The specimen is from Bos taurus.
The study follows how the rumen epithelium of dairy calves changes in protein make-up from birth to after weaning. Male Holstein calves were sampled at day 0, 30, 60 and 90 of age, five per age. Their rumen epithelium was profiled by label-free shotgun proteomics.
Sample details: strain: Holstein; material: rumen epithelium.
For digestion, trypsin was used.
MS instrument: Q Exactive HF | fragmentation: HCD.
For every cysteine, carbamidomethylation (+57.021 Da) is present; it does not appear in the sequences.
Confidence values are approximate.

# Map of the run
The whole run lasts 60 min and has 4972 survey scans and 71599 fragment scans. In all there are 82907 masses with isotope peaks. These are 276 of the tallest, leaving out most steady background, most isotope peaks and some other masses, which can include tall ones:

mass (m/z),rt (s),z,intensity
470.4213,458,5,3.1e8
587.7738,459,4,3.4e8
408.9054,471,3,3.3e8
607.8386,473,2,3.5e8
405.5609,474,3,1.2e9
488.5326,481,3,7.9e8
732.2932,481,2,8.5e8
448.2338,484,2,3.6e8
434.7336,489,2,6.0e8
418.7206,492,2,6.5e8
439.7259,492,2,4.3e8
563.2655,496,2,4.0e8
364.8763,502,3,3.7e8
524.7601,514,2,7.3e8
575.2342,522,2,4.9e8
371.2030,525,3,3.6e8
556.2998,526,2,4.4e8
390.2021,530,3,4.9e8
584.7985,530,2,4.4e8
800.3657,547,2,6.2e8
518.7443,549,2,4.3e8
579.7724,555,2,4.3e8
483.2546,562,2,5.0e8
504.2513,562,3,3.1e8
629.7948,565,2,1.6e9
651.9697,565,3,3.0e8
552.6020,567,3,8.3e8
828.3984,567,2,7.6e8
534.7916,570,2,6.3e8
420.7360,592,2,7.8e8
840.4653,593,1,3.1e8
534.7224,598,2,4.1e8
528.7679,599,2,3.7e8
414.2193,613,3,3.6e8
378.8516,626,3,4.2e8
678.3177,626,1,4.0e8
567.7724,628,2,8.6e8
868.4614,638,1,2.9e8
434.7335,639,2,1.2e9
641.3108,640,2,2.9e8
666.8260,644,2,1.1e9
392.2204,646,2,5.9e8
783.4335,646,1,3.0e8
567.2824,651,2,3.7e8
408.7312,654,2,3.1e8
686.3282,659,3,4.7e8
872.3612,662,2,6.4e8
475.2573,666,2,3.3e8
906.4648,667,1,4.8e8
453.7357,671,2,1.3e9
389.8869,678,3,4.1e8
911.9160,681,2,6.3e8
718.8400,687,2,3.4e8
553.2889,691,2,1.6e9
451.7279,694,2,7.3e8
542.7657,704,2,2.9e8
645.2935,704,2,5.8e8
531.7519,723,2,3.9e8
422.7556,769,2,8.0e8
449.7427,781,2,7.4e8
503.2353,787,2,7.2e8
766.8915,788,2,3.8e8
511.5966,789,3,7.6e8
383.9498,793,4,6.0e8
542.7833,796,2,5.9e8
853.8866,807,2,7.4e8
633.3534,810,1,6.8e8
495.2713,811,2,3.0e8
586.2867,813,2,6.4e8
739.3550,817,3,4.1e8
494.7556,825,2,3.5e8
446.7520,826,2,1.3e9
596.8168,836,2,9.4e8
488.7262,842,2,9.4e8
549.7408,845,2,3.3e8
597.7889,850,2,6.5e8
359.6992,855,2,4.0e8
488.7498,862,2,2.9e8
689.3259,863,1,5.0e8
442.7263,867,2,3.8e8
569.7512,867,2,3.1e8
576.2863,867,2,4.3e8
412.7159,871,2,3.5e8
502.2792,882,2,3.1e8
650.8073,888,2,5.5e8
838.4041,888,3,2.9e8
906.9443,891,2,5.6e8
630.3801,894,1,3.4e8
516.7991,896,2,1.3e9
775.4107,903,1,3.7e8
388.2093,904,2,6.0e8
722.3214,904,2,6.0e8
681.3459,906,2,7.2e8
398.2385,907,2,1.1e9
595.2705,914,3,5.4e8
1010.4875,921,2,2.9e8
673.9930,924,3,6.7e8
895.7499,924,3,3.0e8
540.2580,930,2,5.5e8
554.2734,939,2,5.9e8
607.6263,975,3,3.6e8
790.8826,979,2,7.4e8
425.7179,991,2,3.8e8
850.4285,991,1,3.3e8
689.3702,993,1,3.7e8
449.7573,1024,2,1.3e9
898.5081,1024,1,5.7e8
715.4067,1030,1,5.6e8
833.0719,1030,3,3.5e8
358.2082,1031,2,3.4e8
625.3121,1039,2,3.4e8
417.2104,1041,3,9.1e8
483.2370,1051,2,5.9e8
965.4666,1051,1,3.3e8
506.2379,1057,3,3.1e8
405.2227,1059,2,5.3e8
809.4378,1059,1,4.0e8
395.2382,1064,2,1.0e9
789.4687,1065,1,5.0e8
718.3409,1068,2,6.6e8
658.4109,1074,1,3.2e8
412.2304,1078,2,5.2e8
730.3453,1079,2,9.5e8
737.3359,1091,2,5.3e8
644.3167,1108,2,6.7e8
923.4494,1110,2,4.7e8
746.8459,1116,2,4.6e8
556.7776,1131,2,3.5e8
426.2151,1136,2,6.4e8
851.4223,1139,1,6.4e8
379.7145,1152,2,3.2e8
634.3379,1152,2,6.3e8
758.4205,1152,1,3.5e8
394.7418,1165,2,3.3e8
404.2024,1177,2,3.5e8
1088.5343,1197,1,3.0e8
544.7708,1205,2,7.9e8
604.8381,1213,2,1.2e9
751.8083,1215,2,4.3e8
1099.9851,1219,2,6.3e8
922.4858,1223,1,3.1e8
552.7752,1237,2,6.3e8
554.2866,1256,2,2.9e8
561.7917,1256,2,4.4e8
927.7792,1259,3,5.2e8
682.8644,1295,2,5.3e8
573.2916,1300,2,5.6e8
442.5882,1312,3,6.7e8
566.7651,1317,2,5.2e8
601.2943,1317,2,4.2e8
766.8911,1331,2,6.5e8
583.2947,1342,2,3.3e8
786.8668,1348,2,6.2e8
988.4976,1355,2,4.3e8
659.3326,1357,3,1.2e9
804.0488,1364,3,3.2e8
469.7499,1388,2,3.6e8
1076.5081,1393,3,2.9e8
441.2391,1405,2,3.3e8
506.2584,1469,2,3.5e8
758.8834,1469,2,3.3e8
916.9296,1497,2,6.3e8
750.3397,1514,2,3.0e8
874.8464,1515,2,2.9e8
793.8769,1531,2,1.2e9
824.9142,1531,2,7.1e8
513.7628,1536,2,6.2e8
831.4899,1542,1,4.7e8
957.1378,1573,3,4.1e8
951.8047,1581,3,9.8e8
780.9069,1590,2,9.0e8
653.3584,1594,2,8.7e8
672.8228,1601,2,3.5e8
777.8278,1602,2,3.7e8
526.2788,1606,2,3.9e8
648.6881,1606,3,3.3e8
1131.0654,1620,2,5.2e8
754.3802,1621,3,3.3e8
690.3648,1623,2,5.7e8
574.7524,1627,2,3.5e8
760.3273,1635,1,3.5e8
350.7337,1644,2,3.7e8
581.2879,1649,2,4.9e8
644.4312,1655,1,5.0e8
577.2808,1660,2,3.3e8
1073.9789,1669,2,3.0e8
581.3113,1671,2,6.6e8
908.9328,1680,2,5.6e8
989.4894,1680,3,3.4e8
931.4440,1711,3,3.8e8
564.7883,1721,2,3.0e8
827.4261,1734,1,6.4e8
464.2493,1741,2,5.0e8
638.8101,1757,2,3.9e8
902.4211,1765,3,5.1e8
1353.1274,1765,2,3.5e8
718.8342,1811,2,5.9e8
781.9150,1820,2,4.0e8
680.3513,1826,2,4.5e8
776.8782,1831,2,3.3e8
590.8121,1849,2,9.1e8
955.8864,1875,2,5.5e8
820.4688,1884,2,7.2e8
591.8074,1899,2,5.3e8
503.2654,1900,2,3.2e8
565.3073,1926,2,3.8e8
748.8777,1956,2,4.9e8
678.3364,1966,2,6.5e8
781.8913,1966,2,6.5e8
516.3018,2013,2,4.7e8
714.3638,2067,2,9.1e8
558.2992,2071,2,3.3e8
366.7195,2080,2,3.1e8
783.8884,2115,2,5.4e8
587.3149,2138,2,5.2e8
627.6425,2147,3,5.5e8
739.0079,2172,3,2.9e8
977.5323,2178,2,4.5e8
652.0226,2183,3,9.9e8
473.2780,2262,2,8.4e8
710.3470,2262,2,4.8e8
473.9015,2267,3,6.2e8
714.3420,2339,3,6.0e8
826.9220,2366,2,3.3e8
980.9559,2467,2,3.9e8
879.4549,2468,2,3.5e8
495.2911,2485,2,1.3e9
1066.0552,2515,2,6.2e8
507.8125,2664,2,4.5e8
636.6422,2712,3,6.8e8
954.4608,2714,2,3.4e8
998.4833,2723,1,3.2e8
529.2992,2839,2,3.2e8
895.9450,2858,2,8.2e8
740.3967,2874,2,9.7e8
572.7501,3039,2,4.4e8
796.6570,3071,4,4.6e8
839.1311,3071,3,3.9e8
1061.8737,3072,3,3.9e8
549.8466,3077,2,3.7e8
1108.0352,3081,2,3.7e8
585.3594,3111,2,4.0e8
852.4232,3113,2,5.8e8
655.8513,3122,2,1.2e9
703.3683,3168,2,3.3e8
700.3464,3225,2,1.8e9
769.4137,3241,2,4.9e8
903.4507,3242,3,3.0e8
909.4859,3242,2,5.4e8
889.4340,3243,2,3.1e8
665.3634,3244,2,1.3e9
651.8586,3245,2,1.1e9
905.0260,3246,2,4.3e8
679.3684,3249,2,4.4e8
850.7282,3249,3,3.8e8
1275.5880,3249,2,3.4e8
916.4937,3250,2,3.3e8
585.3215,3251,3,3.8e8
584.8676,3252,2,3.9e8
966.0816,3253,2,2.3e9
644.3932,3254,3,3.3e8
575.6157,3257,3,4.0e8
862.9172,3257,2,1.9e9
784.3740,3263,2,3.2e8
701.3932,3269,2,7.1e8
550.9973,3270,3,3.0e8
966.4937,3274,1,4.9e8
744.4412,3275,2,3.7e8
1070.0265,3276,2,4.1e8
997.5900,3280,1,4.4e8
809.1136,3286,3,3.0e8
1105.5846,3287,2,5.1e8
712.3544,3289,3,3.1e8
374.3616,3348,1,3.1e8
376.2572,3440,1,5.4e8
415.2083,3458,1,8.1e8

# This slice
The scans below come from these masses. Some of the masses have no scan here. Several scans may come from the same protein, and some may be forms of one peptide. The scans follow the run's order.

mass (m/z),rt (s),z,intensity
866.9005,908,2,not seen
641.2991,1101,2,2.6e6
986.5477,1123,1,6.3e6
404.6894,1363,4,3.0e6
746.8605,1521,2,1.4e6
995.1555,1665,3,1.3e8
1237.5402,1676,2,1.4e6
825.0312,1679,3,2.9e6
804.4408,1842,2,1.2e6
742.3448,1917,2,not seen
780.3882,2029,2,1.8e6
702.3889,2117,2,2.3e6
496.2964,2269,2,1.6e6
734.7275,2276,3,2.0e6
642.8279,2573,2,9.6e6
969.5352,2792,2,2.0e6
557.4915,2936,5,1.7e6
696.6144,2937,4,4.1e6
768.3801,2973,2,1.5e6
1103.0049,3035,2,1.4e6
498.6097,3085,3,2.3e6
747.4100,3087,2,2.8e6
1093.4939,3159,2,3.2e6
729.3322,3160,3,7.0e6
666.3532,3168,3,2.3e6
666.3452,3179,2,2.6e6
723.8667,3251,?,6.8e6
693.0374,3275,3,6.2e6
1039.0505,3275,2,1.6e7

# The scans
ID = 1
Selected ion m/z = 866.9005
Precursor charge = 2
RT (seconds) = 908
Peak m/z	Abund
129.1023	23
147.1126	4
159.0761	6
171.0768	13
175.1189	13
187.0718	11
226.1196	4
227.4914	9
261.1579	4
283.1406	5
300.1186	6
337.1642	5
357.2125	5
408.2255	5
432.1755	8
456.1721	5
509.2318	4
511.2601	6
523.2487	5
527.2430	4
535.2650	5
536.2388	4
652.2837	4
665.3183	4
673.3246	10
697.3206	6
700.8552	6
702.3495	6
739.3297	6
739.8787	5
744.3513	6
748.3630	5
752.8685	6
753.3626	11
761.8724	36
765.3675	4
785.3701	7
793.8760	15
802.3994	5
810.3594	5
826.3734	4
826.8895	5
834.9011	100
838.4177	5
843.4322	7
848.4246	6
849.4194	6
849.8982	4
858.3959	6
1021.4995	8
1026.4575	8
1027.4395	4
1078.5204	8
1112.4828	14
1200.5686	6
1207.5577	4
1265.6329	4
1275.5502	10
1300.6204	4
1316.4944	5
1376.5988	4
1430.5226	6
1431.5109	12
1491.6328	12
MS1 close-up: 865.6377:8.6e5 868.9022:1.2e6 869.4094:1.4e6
Best candidate: IKDTYGSTQSEDFNK 99%
Protein: Laminin subunit alpha-3 (LAMA3, A0AAA9RWY8)
Assignments: 129.1023 y1-H2O+, 147.1126 y1+, 261.1579 y2+, 357.2125 b3+, 408.2255 y3+, 523.2487 y4+, 652.2837 y5+, 739.3297 y6+, 748.3630 b7-NH3+, 765.3675 b7+, 810.3594 y14++, 848.4246 b8-H2O+, 858.3959 p-NH3++, 1112.4828 y10+, 1275.5502 y11+, 1376.5988 y12+, 1491.6328 y13+

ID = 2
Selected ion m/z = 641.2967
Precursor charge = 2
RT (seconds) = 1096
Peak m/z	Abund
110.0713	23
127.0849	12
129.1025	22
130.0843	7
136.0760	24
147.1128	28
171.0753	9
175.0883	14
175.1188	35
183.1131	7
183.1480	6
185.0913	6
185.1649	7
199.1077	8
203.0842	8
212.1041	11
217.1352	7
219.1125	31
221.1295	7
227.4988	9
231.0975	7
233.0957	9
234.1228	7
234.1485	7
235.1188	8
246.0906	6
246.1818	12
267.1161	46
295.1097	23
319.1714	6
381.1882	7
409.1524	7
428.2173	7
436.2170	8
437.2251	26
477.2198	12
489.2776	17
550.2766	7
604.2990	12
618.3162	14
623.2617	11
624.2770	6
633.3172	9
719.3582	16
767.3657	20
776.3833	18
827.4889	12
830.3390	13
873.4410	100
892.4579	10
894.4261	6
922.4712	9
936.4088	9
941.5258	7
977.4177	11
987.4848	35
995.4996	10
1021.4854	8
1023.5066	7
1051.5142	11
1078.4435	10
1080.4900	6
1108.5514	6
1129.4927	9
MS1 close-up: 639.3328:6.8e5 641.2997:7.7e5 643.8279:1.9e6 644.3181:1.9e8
Best candidate: YMNPGTEAVSGR 99%
Protein: Laminin subunit alpha-3 (LAMA3, A0AAA9RWY8)
Assignments: 136.0760 imm Y, 175.1188 y1+, 212.1041 internal NP, 231.0975 internal TE, 246.0906 internal MN, 267.1161 a2+, 295.1097 b2+, 319.1714 y3+, 409.1524 b3+, 428.2173 y9-H2O++, 437.2251 y9++, 489.2776 y5+, 618.3162 y6+, 719.3582 y7+, 776.3833 y8+, 873.4410 y9+, 987.4848 y10+

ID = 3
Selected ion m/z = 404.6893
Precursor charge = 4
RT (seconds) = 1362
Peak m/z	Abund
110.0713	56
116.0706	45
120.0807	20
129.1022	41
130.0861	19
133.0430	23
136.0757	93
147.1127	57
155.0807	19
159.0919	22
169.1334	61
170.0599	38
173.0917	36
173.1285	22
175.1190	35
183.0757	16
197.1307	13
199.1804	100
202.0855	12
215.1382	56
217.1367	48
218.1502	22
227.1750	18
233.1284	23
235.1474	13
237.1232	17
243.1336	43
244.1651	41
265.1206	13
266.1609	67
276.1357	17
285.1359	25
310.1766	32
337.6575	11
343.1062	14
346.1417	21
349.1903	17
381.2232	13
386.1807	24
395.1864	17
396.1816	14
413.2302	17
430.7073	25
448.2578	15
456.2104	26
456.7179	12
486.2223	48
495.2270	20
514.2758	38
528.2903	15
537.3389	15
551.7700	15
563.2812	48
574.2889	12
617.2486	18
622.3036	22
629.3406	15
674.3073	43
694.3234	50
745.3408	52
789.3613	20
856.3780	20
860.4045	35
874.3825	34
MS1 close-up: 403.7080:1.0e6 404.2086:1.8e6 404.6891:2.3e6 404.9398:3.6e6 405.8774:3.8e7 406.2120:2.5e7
Best candidate: PYTFHAHGMTYYK 80%
Protein: ferroxidase (CP, A0A3Q1NJB1), if the peptide is right
Assignments: 110.0713 imm H, 120.0807 imm F, 129.1022 y1-H2O+, 130.0861 y1-NH3+, 136.0757 imm Y, 147.1127 y1+, 233.1284 a2+, 237.1232 y3++, 310.1766 y2+, 456.2104 b8++, 574.2889 y4+

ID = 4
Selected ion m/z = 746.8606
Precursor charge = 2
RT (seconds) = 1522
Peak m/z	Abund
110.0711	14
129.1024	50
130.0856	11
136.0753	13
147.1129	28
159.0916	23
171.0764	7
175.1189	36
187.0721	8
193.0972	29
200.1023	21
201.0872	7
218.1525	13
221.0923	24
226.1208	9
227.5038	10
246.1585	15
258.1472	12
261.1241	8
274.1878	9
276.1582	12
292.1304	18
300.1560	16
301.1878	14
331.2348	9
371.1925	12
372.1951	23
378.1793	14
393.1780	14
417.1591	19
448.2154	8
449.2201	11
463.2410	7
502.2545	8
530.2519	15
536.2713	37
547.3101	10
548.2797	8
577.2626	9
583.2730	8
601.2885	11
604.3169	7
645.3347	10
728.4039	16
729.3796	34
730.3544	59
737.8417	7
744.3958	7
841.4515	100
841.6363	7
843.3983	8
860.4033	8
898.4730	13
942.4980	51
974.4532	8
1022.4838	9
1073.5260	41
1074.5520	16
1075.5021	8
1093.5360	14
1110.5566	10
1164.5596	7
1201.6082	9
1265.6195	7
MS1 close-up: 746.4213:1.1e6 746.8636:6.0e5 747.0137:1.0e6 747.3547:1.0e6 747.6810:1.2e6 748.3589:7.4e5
Best candidate: GYAQMTPVQNEVR 99%
Protein: Laminin subunit alpha-3 (LAMA3, A0AAA9RWY8)
Assignments: 136.0753 imm Y, 175.1189 y1+, 193.0972 a2+, 221.0923 b2+, 274.1878 y2+, 292.1304 b3+, 463.2410 y8-NH3++, 645.3347 y5+, 744.3958 y6+, 841.4515 y7+, 942.4980 y8+, 1073.5260 y9+, 1201.6082 y10+

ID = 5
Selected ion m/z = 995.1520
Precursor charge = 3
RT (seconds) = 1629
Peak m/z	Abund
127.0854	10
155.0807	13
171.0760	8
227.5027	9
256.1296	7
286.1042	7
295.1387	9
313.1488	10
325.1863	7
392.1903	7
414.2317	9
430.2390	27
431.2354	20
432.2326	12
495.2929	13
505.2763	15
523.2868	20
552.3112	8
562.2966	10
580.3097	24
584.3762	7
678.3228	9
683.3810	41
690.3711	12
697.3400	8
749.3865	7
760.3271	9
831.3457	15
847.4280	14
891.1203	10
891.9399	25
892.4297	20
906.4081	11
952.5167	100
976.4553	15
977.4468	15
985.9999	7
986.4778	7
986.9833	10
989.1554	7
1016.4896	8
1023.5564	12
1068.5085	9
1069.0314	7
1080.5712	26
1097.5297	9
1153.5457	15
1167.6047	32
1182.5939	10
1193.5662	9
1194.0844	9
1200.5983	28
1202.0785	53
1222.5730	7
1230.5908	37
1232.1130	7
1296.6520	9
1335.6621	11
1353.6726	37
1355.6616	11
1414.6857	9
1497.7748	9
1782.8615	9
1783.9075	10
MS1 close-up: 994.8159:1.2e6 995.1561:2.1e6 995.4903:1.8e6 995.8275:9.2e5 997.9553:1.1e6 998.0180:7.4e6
Best candidate: not identified

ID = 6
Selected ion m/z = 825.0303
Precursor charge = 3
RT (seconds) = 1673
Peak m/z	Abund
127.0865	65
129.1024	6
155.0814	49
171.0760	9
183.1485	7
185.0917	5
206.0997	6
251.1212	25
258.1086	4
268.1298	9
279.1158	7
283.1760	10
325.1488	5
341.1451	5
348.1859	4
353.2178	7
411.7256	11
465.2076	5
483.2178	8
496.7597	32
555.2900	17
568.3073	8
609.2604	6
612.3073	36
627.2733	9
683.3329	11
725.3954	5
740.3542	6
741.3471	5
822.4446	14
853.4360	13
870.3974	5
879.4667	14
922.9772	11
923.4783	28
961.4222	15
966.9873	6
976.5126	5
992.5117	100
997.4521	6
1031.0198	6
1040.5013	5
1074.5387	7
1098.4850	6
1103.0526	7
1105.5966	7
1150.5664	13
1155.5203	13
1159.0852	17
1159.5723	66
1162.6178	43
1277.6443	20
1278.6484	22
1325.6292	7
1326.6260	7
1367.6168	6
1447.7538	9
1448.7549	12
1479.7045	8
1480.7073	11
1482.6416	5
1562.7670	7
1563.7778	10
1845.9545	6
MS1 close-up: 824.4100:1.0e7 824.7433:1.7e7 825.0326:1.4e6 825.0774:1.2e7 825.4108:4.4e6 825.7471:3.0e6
Best candidate: MFTTAPDQVDKENEDFQESNK 90%
Protein: ferroxidase (CP, A0A3Q1NJB1)
Assignments: 129.1024 y1-H2O+, 251.1212 a2+, 279.1158 b2+, 348.1859 y3+, 961.4222 y16++, 1367.6168 y11+, 1482.6416 y12+

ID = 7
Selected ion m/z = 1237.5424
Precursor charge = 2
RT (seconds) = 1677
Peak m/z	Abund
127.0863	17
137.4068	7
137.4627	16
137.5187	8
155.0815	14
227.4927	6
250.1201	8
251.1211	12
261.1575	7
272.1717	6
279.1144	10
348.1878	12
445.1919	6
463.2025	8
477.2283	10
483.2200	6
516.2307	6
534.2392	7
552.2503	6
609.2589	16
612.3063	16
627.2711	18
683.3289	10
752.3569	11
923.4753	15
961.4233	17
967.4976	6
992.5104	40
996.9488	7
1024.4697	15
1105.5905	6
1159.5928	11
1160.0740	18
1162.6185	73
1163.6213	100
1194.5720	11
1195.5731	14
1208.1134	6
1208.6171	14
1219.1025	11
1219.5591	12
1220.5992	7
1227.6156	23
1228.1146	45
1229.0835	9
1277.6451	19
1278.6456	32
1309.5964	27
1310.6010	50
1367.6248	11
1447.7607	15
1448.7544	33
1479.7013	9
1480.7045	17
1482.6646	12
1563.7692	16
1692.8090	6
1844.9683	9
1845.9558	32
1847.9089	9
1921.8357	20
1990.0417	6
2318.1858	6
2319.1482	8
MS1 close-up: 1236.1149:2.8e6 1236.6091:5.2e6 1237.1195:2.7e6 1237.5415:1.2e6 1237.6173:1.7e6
Best candidate: MFTTAPDQVDKENEDFQESNK via the M+1 peak 90%
Protein: ferroxidase (CP, A0A3Q1NJB1)
Assignments: 251.1211 a2+, 261.1575 y2+, 279.1144 b2+, 348.1878 y3+, 463.2025 b4-H2O+, 477.2283 y4+, 534.2392 b5-H2O+, 552.2503 b5+, 752.3569 y6+, 961.4233 y16++, 996.9488 y17++, 1367.6248 y11+, 1921.8357 y16+

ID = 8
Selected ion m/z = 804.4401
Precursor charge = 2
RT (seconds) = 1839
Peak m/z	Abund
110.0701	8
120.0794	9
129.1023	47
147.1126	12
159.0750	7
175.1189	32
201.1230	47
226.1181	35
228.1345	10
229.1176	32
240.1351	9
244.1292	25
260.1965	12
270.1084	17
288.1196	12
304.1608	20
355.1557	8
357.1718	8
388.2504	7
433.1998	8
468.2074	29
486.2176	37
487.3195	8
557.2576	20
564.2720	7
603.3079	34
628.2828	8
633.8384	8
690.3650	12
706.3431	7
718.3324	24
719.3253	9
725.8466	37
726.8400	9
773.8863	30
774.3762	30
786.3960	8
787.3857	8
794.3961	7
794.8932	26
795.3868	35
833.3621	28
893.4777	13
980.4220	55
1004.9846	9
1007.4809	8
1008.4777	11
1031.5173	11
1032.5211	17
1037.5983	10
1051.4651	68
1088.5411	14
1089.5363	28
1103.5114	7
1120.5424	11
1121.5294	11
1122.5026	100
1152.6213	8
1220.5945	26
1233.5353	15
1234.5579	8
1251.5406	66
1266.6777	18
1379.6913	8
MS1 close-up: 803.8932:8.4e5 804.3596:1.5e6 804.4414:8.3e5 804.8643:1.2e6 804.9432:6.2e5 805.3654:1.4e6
Best candidate: DIINDGKDHLVQIK 90%
Protein: Laminin subunit alpha-3 (LAMA3, A0AAA9RWY8)
Assignments: 110.0701 imm H, 129.1023 y1-H2O+, 147.1126 y1+, 201.1230 a2+, 229.1176 b2+, 260.1965 y2+, 388.2504 y3+, 487.3195 y4+, 628.2828 b6+, 633.8384 y11++, 1008.4777 b9+, 1037.5983 y9+, 1121.5294 b10+, 1152.6213 y10+, 1220.5945 b11+, 1266.6777 y11+

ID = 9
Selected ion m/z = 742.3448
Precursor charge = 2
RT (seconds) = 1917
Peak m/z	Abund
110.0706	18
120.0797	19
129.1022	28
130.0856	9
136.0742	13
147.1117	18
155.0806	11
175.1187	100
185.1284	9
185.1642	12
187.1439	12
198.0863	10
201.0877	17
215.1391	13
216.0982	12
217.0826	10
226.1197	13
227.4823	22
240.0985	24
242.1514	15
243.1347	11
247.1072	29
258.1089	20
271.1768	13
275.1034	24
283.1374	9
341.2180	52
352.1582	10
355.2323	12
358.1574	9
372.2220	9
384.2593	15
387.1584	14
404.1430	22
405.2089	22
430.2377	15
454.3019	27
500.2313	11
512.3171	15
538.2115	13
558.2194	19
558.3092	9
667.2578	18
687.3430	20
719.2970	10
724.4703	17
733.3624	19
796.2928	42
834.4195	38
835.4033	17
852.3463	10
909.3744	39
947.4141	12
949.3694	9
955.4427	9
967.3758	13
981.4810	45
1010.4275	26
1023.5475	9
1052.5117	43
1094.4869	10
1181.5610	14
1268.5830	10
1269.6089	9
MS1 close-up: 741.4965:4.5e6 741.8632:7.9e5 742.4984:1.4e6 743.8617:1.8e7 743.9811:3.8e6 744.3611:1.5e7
Best candidate: GSASEAFFEQGPTR 99%
Protein: ferroxidase (CP, A0A3Q1NJB1)
Assignments: 120.0797 imm F, 175.1187 y1+, 198.0863 b3-H2O+, 216.0982 b3+, 430.2377 y4+, 558.3092 y5+, 687.3430 y6+, 834.4195 y7+, 981.4810 y8+, 1052.5117 y9+, 1181.5610 y10+, 1268.5830 y11+

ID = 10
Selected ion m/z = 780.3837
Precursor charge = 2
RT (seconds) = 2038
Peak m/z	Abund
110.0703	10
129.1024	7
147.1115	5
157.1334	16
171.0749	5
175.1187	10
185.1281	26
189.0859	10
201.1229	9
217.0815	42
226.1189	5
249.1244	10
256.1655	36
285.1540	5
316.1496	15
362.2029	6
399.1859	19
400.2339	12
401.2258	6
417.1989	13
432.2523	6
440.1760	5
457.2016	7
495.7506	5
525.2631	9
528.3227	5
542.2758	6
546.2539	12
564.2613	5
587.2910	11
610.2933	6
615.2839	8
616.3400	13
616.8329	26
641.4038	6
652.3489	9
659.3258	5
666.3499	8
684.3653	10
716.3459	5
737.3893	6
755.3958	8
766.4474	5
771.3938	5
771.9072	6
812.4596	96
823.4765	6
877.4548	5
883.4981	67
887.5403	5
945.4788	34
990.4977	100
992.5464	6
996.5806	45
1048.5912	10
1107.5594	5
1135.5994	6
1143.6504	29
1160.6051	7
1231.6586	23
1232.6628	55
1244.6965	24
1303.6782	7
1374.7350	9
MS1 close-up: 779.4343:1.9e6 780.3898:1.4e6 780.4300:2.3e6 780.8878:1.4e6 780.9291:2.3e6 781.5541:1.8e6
Best candidate: [-17.0265]-QPTPAHPVMADLSGR 60%
Protein: Laminin subunit alpha-3 (LAMA3, A0AAA9RWY8), if the peptide is right
Assignments: 110.0703 imm H, 175.1187 y1+, 432.2523 y4+, 587.2910 a6+, 615.2839 b6+, 716.3459 y14-NH3++, 771.3938 p-H2O++, 945.4788 y9+
Further peaks fit a co-eluting peptide: SEVTFLAPVTRPDK, charge 2, m/z 780.43; its peaks: 147.1115 y1+, 217.0815 b2+, 316.1496 b3+, 417.1989 b4+, 616.3400 y5+, 812.4596 y7+, 883.4981 y8+, 996.5806 y9+, 1143.6504 y10+, 1244.6965 y11+

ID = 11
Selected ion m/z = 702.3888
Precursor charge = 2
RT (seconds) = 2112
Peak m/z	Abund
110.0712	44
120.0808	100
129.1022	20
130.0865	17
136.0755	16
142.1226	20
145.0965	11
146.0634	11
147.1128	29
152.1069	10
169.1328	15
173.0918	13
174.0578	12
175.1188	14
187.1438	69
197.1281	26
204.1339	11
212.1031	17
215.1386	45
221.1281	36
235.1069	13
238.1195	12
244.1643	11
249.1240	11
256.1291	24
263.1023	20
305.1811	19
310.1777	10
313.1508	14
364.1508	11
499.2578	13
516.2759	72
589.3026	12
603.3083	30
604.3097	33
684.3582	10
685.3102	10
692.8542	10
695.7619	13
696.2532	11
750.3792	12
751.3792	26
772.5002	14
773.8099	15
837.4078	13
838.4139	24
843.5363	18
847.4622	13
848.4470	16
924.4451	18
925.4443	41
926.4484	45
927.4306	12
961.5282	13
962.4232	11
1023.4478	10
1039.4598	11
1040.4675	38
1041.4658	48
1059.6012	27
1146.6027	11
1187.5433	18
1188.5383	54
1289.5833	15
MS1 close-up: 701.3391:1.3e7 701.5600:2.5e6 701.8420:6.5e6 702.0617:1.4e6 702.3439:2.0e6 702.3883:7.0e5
Best candidate: ATTASEAALQTVIK 90%
Protein: Laminin subunit alpha-3 (LAMA3, A0AAA9RWY8)
Assignments: 129.1022 y1-H2O+, 130.0865 y1-NH3+, 145.0965 a2+, 147.1128 y1+, 173.0918 b2+, 256.1291 b3-H2O+, 685.3102 b8-H2O+, 772.5002 y7+, 843.5363 y8+, 926.4484 b10-H2O+, 927.4306 b10-NH3+, 1059.6012 y10+

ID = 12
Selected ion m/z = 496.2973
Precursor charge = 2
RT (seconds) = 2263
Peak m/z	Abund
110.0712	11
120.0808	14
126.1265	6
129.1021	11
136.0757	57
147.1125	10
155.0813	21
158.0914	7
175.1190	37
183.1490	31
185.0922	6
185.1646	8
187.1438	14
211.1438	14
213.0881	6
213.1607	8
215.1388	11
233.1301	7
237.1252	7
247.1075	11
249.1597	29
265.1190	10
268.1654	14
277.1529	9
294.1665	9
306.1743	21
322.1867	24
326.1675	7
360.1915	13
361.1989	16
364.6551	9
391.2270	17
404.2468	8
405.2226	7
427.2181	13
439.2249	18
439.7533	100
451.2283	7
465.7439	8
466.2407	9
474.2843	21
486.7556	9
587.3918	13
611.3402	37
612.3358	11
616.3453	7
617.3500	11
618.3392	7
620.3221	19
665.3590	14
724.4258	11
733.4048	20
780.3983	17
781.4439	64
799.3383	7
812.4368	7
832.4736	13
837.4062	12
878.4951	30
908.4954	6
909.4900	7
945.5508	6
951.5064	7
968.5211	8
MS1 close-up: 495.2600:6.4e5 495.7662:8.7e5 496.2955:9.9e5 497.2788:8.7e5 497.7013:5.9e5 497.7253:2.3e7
Best candidate: LPGLHIWR 99%
Protein: Macrophage-capping protein (CAPG, Q865V6)
Assignments: 110.0712 imm H, 155.0813 internal PG, 158.0914 y1-NH3+, 175.1190 y1+, 183.1490 a2+, 211.1438 b2+, 268.1654 b3+, 306.1743 y4++, 361.1989 y2+, 391.2270 y6++, 405.2226 internal PGLH, 439.7533 y7++, 474.2843 y3+, 611.3402 y4+, 724.4258 y5+, 781.4439 y6+, 878.4951 y7+

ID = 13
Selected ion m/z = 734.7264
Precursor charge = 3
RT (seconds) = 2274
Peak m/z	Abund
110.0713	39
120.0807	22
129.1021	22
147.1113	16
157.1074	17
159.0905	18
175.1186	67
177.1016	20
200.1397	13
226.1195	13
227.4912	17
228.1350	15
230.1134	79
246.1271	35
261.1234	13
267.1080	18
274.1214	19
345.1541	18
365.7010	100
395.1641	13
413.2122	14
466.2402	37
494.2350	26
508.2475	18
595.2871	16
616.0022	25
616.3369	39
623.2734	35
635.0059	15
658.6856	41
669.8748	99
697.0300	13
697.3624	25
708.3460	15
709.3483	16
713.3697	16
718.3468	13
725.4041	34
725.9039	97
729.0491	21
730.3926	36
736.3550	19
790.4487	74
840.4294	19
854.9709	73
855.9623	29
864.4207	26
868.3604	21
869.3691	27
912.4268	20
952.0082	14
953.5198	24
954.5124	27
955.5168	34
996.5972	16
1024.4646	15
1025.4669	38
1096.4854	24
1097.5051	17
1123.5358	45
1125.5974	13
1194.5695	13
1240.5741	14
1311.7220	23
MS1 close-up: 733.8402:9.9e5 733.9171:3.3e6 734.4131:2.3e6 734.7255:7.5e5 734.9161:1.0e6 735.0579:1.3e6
Best candidate: LDAGHELQPLAIVDQRPSSR 90%
Protein: Gap junction alpha-1 protein (GJA1, P18246)
Assignments: 110.0713 imm H, 157.1074 y1-H2O+, 175.1186 y1+, 365.7010 y6++, 395.1641 internal AGHE, 466.2402 a5+, 494.2350 b5+, 508.2475 internal HELQ, 623.2734 b6+, 635.0059 y17+++, 658.6856 y18+++, 669.8748 y12++, 697.0300 y19+++, 697.3624 y19+++ 13C, 713.3697 y6-NH3+, 718.3468 b7-H2O+, 729.0491 p-NH3+++, 730.3926 y6+, 736.3550 b7+, 790.4487 y14++, 854.9709 y15++, 864.4207 b8+, 952.0082 y17++

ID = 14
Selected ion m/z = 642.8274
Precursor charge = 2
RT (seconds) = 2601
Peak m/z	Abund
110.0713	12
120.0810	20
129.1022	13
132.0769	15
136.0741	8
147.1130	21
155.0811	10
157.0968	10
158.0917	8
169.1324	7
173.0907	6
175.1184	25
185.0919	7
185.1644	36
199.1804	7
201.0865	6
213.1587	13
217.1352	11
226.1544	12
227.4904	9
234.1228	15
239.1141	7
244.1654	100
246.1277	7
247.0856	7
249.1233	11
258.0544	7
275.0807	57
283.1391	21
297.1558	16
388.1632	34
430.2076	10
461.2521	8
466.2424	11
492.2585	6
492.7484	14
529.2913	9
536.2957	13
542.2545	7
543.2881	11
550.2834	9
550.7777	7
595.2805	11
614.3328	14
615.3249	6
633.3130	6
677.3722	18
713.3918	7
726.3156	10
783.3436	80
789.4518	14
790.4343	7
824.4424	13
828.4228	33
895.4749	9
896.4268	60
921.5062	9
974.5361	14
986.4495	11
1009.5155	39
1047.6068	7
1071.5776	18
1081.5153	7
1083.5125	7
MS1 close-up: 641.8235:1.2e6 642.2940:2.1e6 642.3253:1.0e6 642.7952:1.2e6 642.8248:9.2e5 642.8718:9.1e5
Best candidate: NFQAFGQLTMK 80%
Protein: Diphosphomevalonate decarboxylase (MVD, Q0P570), if the peptide is right
Assignments: 120.0810 imm F, 129.1022 y1-H2O+, 147.1130 y1+, 234.1228 a2+, 677.3722 y6+, 824.4424 y7+, 895.4749 y8+

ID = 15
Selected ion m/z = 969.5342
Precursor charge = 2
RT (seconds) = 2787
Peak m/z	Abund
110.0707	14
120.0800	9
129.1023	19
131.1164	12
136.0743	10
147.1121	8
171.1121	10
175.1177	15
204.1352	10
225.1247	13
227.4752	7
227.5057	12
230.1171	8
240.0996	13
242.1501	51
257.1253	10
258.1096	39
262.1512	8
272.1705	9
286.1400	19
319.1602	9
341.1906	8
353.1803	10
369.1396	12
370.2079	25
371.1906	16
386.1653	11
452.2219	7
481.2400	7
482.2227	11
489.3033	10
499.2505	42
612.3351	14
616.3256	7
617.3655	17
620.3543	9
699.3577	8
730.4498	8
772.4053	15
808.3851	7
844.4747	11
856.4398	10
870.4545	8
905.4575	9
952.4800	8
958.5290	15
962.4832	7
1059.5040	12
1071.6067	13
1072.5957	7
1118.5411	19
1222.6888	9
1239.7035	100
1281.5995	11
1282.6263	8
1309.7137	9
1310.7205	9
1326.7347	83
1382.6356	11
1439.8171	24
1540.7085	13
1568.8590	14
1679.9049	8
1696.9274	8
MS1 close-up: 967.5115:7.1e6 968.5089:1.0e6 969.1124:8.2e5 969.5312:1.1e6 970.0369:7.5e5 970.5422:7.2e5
Best candidate: LQQEISPALNNLQQTLK 99%
Protein: Laminin subunit alpha-3 (LAMA3, A0AAA9RWY8)
Assignments: 129.1023 y1-H2O+, 147.1121 y1+, 225.1247 b2-NH3+, 240.0996 internal QE-H2O, 242.1501 b2+, 257.1253 internal QQ, 258.1096 internal QE, 353.1803 b3-NH3+, 370.2079 b3+, 371.1906 internal QEI, 386.1653 internal QQE, 481.2400 b4-H2O+, 482.2227 b4-NH3+, 489.3033 y4+, 499.2505 b4+, 612.3351 b5+, 617.3655 y5+, 620.3543 y11++, 699.3577 b6+, 730.4498 y6+, 958.5290 y8+, 1071.6067 y9+, 1222.6888 y11-NH3+, 1239.7035 y11+, 1309.7137 y12-NH3+, 1310.7205 y12-NH3+ 13C, 1326.7347 y12+, 1439.8171 y13+, 1568.8590 y14+, 1679.9049 y15-NH3+, 1696.9274 y15+

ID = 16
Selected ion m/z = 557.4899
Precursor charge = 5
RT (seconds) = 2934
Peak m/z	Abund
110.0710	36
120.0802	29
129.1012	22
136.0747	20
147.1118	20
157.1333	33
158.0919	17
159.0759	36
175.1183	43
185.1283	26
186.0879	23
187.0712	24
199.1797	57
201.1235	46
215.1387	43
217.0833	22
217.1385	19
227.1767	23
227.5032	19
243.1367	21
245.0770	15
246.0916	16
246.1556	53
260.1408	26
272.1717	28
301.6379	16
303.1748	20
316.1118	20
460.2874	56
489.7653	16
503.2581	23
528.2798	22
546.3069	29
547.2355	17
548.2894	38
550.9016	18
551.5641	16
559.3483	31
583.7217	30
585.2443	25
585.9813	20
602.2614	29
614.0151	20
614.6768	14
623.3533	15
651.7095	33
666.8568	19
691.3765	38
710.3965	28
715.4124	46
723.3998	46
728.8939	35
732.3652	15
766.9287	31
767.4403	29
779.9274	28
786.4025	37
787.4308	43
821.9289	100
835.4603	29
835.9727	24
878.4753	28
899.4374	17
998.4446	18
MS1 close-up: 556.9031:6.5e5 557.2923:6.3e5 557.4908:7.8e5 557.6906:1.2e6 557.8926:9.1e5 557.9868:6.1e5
Best candidate: DEQGGCAILAVHLNTLLGERPVQHR 90%
Protein: Macrophage-capping protein (CAPG, Q865V6)
Assignments: 110.0710 imm H, 158.0919 y1-NH3+, 175.1183 y1+, 217.0833 a2+, 245.0770 b2+, 489.7653 y8++, 546.3069 y9++, 614.0151 y16+++, 651.7095 y17+++, 710.3965 y12++, 835.4603 y14++

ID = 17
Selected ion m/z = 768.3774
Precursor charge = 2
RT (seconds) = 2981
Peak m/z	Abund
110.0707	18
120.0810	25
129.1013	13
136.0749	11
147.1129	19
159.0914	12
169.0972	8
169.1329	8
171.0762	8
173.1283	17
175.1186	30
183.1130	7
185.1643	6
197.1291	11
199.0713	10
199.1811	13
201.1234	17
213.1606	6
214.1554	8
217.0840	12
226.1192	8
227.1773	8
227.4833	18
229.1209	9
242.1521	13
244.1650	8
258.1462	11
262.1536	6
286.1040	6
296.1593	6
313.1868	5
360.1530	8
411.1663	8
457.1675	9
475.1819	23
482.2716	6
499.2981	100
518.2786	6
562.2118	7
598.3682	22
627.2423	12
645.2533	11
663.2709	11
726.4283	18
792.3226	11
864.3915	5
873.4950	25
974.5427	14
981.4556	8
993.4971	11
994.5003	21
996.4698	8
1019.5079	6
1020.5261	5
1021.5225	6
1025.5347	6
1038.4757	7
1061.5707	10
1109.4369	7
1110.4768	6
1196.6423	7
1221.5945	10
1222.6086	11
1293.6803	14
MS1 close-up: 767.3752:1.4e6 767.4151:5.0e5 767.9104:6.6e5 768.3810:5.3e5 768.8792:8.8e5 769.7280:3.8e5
Best candidate: [-17.0265]-QFTDSTFQVPVQR 99%
Protein: ferroxidase (CP, A0A3Q1NJB1)
Assignments: 120.0810 imm F, 169.1329 internal VP-CO, 175.1186 y1+, 197.1291 internal VP, 199.0713 internal TD-H2O, 217.0840 internal TD, 360.1530 b3+, 457.1675 b4-H2O+, 475.1819 b4+, 482.2716 y4-NH3+, 499.2981 y4+, 562.2118 b5+, 598.3682 y5+, 645.2533 b6-H2O+, 726.4283 y6+, 792.3226 b7-H2O+, 873.4950 y7+, 974.5427 y8+, 1061.5707 y9+

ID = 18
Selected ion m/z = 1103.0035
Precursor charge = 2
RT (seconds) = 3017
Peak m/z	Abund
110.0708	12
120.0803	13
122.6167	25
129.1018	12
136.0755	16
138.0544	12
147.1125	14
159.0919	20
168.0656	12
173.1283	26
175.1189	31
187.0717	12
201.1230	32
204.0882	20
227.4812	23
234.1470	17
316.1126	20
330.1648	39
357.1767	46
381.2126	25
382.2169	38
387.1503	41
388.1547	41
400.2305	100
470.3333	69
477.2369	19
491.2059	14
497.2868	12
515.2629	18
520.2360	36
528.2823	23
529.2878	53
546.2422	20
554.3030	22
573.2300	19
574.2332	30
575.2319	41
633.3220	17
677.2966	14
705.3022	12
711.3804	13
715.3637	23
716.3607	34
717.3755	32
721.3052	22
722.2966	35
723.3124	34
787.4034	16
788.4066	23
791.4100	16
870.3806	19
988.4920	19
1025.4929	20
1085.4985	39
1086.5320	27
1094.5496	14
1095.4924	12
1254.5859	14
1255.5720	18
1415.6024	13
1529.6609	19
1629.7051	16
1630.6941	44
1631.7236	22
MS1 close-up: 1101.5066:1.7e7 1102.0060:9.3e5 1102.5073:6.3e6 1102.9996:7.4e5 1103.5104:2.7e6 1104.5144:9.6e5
Best candidate: SLEFVTNCGGDSFYIDPQR 99%
Protein: Laminin subunit alpha-3 (LAMA3, A0AAA9RWY8)
Assignments: 120.0803 imm F, 136.0755 imm Y, 173.1283 a2+, 175.1189 y1+, 201.1230 b2+, 330.1648 b3+, 400.2305 y3+, 477.2369 b4+, 515.2629 y4+, 791.4100 y6+, 1025.4929 y8+, 1254.5859 y11+, 1629.7051 y14+

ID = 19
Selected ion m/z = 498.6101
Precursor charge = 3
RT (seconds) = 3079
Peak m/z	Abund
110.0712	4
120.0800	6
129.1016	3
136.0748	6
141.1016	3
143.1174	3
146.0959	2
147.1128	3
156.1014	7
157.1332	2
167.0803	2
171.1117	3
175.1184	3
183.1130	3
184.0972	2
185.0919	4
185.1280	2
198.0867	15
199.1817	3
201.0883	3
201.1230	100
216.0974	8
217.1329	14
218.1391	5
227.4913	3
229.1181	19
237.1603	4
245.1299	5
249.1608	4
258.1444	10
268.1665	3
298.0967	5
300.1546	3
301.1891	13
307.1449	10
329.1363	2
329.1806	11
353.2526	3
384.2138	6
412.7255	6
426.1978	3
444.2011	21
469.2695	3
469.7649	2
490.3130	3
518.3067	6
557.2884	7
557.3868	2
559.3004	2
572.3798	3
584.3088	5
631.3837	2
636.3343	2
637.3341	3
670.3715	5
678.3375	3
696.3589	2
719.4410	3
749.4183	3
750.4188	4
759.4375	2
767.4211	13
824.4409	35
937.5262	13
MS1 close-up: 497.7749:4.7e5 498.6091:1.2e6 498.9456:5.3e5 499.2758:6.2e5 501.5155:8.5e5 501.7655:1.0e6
Best candidate: DIASGLIGPLIHCK 99%
Protein: ferroxidase (CP, A0A3Q1NJB1)
Assignments: 110.0712 imm H, 129.1016 y1-H2O+, 143.1174 internal GL-CO, 147.1128 y1+, 157.1332 internal IA-CO, 171.1117 internal GL, 185.1280 internal IA, 198.0867 internal ASG-H2O, 201.1230 a2+, 216.0974 internal ASG, 229.1181 b2+, 258.1444 internal SGL, 268.1665 internal IGP, 298.0967 internal HC, 300.1546 b3+, 307.1449 y2+, 329.1806 internal IASG, 384.2138 y6++, 412.7255 y7++, 426.1978 b5-H2O+, 444.2011 b5+, 469.2695 y8++, 557.2884 b6+, 670.3715 b7+, 767.4211 y6+, 824.4409 b9+, 937.5262 b10+

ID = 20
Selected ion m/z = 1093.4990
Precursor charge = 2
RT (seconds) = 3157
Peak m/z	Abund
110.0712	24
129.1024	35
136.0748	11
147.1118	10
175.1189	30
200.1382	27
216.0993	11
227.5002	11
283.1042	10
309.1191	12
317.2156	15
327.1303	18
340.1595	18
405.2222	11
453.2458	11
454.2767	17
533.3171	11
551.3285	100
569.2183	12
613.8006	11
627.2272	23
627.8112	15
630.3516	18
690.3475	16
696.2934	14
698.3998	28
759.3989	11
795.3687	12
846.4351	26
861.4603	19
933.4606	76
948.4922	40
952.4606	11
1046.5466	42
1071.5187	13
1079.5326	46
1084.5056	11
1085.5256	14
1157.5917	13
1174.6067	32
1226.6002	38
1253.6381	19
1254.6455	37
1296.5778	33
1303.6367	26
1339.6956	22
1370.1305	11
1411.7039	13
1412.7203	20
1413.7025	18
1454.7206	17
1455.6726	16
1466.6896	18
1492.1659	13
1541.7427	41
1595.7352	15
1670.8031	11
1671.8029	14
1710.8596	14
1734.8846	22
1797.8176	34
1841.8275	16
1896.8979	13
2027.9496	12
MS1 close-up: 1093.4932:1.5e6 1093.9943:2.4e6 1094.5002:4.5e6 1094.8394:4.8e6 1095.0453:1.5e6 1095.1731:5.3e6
Best candidate: ESQGNESDLFMSYFPHGLK 99%
Protein: Macrophage-capping protein (CAPG, Q865V6)
Assignments: 110.0712 imm H, 129.1024 y1-H2O+, 136.0748 imm Y, 147.1118 y1+, 317.2156 y3+, 327.1303 b3-H2O+, 405.2222 internal PHGL, 454.2767 y4+, 551.3285 y5+, 613.8006 y10++, 627.2272 b6-H2O+, 698.3998 y6+, 861.4603 y7+, 948.4922 y8+, 1079.5326 y9+, 1084.5056 p-H2O++, 1226.6002 y10+, 1339.6956 y11+, 1454.7206 y12+, 1541.7427 y13+, 1670.8031 y14+, 1671.8029 y14+ 13C, 1841.8275 y16+

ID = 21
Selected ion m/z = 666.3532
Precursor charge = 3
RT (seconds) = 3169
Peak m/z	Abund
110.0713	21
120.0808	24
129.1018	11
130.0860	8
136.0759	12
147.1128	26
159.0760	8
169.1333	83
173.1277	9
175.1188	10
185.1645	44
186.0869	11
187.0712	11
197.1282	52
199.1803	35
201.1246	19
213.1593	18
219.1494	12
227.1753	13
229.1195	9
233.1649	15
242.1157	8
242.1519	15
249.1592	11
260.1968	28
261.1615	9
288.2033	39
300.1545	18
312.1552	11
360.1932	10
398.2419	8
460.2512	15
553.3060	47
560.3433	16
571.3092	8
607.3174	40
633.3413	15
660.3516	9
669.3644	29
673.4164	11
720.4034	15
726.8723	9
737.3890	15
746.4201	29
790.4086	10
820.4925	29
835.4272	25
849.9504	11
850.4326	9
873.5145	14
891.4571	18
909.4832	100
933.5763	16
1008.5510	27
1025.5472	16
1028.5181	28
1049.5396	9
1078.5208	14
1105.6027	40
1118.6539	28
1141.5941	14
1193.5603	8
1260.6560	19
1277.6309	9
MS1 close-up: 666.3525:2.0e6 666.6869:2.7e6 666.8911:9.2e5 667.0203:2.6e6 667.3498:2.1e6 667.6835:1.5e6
Best candidate: ASTVGAHLPASGLDIFGDLR 90%
Protein: Signal peptidase complex catalytic subunit SEC11 (SEC11C, A0AAA9T6A1)
Assignments: 110.0713 imm H, 120.0808 imm F, 159.0760 b2+, 175.1188 y1+, 242.1157 b3-H2O+, 288.2033 y2+, 360.1932 b8-H2O++, 460.2512 y4+, 607.3174 y5+, 660.3516 p-H2O+++, 720.4034 y6+, 737.3890 b8+, 835.4272 y7+, 1049.5396 b12+, 1260.6560 y12+, 1277.6309 b14+
Further peaks fit a co-eluting peptide: LLPVYLNCVLK, charge 2, m/z 666.39; its peaks: 147.1128 y1+, 227.1753 b2+, 260.1968 y2+, 633.3413 y5+, 746.4201 y6+, 909.4832 y7+, 1008.5510 y8+, 1105.6027 y9+

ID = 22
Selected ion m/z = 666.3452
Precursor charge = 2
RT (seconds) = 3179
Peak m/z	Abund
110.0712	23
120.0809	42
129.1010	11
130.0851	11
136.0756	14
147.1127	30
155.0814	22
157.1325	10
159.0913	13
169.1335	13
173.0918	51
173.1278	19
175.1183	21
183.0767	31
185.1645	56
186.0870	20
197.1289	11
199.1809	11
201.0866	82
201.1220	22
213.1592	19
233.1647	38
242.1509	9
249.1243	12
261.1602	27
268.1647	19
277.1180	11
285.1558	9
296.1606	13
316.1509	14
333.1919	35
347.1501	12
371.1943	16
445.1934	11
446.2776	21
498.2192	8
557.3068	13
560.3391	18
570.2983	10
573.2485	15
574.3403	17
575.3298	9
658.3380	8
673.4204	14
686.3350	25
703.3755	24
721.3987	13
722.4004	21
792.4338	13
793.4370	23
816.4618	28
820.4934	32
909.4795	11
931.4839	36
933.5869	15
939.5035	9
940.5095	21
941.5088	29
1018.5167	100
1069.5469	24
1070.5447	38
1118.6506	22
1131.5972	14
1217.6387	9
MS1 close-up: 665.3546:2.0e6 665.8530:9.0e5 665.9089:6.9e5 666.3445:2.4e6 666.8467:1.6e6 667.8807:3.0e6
Best candidate: EAISDLEQLWK 99%
Protein: Signal recognition particle subunit SRP72 (SRP72, E1BB38)
Assignments: 129.1010 y1-H2O+, 130.0851 y1-NH3+, 147.1127 y1+, 159.0913 imm W, 173.0918 a2+, 183.0767 b2-H2O+, 201.0866 b2+, 296.1606 b3-H2O+, 316.1509 internal ISD, 333.1919 y2+, 371.1943 internal LEQ, 445.1934 internal SDLE, 446.2776 y3+, 498.2192 b5-H2O+, 557.3068 y4-NH3+, 574.3403 y4+, 703.3755 y5+, 816.4618 y6+, 931.4839 y7+, 1018.5167 y8+, 1131.5972 y9+

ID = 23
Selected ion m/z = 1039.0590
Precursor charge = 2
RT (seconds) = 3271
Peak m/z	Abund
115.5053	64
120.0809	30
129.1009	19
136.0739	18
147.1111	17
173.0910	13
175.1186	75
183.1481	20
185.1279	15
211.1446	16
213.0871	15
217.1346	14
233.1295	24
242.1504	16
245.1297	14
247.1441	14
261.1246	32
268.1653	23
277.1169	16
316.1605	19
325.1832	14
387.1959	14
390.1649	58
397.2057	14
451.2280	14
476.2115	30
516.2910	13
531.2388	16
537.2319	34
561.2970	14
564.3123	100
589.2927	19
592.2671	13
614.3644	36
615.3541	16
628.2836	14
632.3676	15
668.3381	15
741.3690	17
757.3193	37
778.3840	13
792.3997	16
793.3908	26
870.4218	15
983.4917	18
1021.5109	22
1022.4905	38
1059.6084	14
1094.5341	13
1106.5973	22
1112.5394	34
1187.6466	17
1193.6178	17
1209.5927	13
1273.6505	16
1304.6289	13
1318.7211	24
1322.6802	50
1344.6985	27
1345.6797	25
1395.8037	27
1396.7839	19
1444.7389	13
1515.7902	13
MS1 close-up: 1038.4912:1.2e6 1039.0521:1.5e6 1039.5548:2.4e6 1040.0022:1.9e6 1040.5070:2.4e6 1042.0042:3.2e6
Best candidate: LATADSSLMQTNIVLQLMK 90%
Protein: Laminin subunit alpha-3 (LAMA3, A0AAA9RWY8)
Assignments: 129.1009 y1-H2O+, 147.1111 y1+, 185.1279 b2+, 261.1246 y2-NH3+, 268.1653 b3-H2O+, 615.3541 y5-NH3+, 628.2836 b7-H2O+, 632.3676 y5+, 741.3690 b8-H2O+, 1059.6084 y9+, 1187.6466 y10+, 1318.7211 y11+

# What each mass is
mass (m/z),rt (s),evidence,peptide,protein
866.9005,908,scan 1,IKDTYGSTQSEDFNK,LAMA3
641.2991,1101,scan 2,YMNPGTEAVSGR,LAMA3
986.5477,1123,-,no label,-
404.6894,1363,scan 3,PYTFHAHGMTYYK (uncertain),"ferroxidase (A0A3Q1NJB1), if the peptide is right"
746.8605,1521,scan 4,GYAQMTPVQNEVR,LAMA3
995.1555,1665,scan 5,no label,-
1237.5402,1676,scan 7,MFTTAPDQVDKENEDFQESNK via the M+1 peak,ferroxidase (A0A3Q1NJB1)
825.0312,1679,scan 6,MFTTAPDQVDKENEDFQESNK,ferroxidase (A0A3Q1NJB1)
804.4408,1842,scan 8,DIINDGKDHLVQIK,LAMA3
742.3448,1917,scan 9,GSASEAFFEQGPTR,ferroxidase (A0A3Q1NJB1)
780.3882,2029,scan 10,[-17.0265]-QPTPAHPVMADLSGR (uncertain),"LAMA3, if the peptide is right"
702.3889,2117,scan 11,ATTASEAALQTVIK,LAMA3
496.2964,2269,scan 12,LPGLHIWR,CAPG
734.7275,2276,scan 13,LDAGHELQPLAIVDQRPSSR,GJA1
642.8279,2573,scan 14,NFQAFGQLTMK (uncertain),"MVD, if the peptide is right"
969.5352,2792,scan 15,LQQEISPALNNLQQTLK,LAMA3
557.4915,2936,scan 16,DEQGGCAILAVHLNTLLGERPVQHR,CAPG
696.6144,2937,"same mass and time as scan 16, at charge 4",DEQGGCAILAVHLNTLLGERPVQHR,CAPG
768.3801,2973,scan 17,[-17.0265]-QFTDSTFQVPVQR,ferroxidase (A0A3Q1NJB1)
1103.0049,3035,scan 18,SLEFVTNCGGDSFYIDPQR,LAMA3
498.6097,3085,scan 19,DIASGLIGPLIHCK,ferroxidase (A0A3Q1NJB1)
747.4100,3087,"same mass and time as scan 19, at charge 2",DIASGLIGPLIHCK,ferroxidase (A0A3Q1NJB1)
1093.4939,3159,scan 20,ESQGNESDLFMSYFPHGLK,CAPG
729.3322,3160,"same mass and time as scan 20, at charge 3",ESQGNESDLFMSYFPHGLK,CAPG
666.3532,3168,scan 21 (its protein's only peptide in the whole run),ASTVGAHLPASGLDIFGDLR,SEC11C (rests on one peptide)
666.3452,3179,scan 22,EAISDLEQLWK,SRP72
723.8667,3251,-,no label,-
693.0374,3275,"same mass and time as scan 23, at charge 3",LATADSSLMQTNIVLQLMK,LAMA3
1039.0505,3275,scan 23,LATADSSLMQTNIVLQLMK,LAMA3

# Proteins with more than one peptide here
- Scans 1, 2, 4, 8, 11, 15, 18 and 23: 8 peptides of Laminin subunit alpha-3 (LAMA3, A0AAA9RWY8). These scans cover residues 756-768, 787-798, 1224-1242, 2083-2101, 2195-2208, 2236-2252, 2315-2329 and 2671-2684 of its 3334 residues. Scan 10 may belong here too.
- Scans 6, 7, 9, 17 and 19: 4 peptides of ferroxidase (CP, A0A3Q1NJB1). These scans cover residues 188-201, 401-414, 594-614 and 781-793 of its 1060 residues. Scan 3 may belong here too.
- Scans 12, 16 and 20: 3 peptides of Macrophage-capping protein (CAPG, Q865V6). These scans cover residues 18-25 and 72-115 of its 349 residues.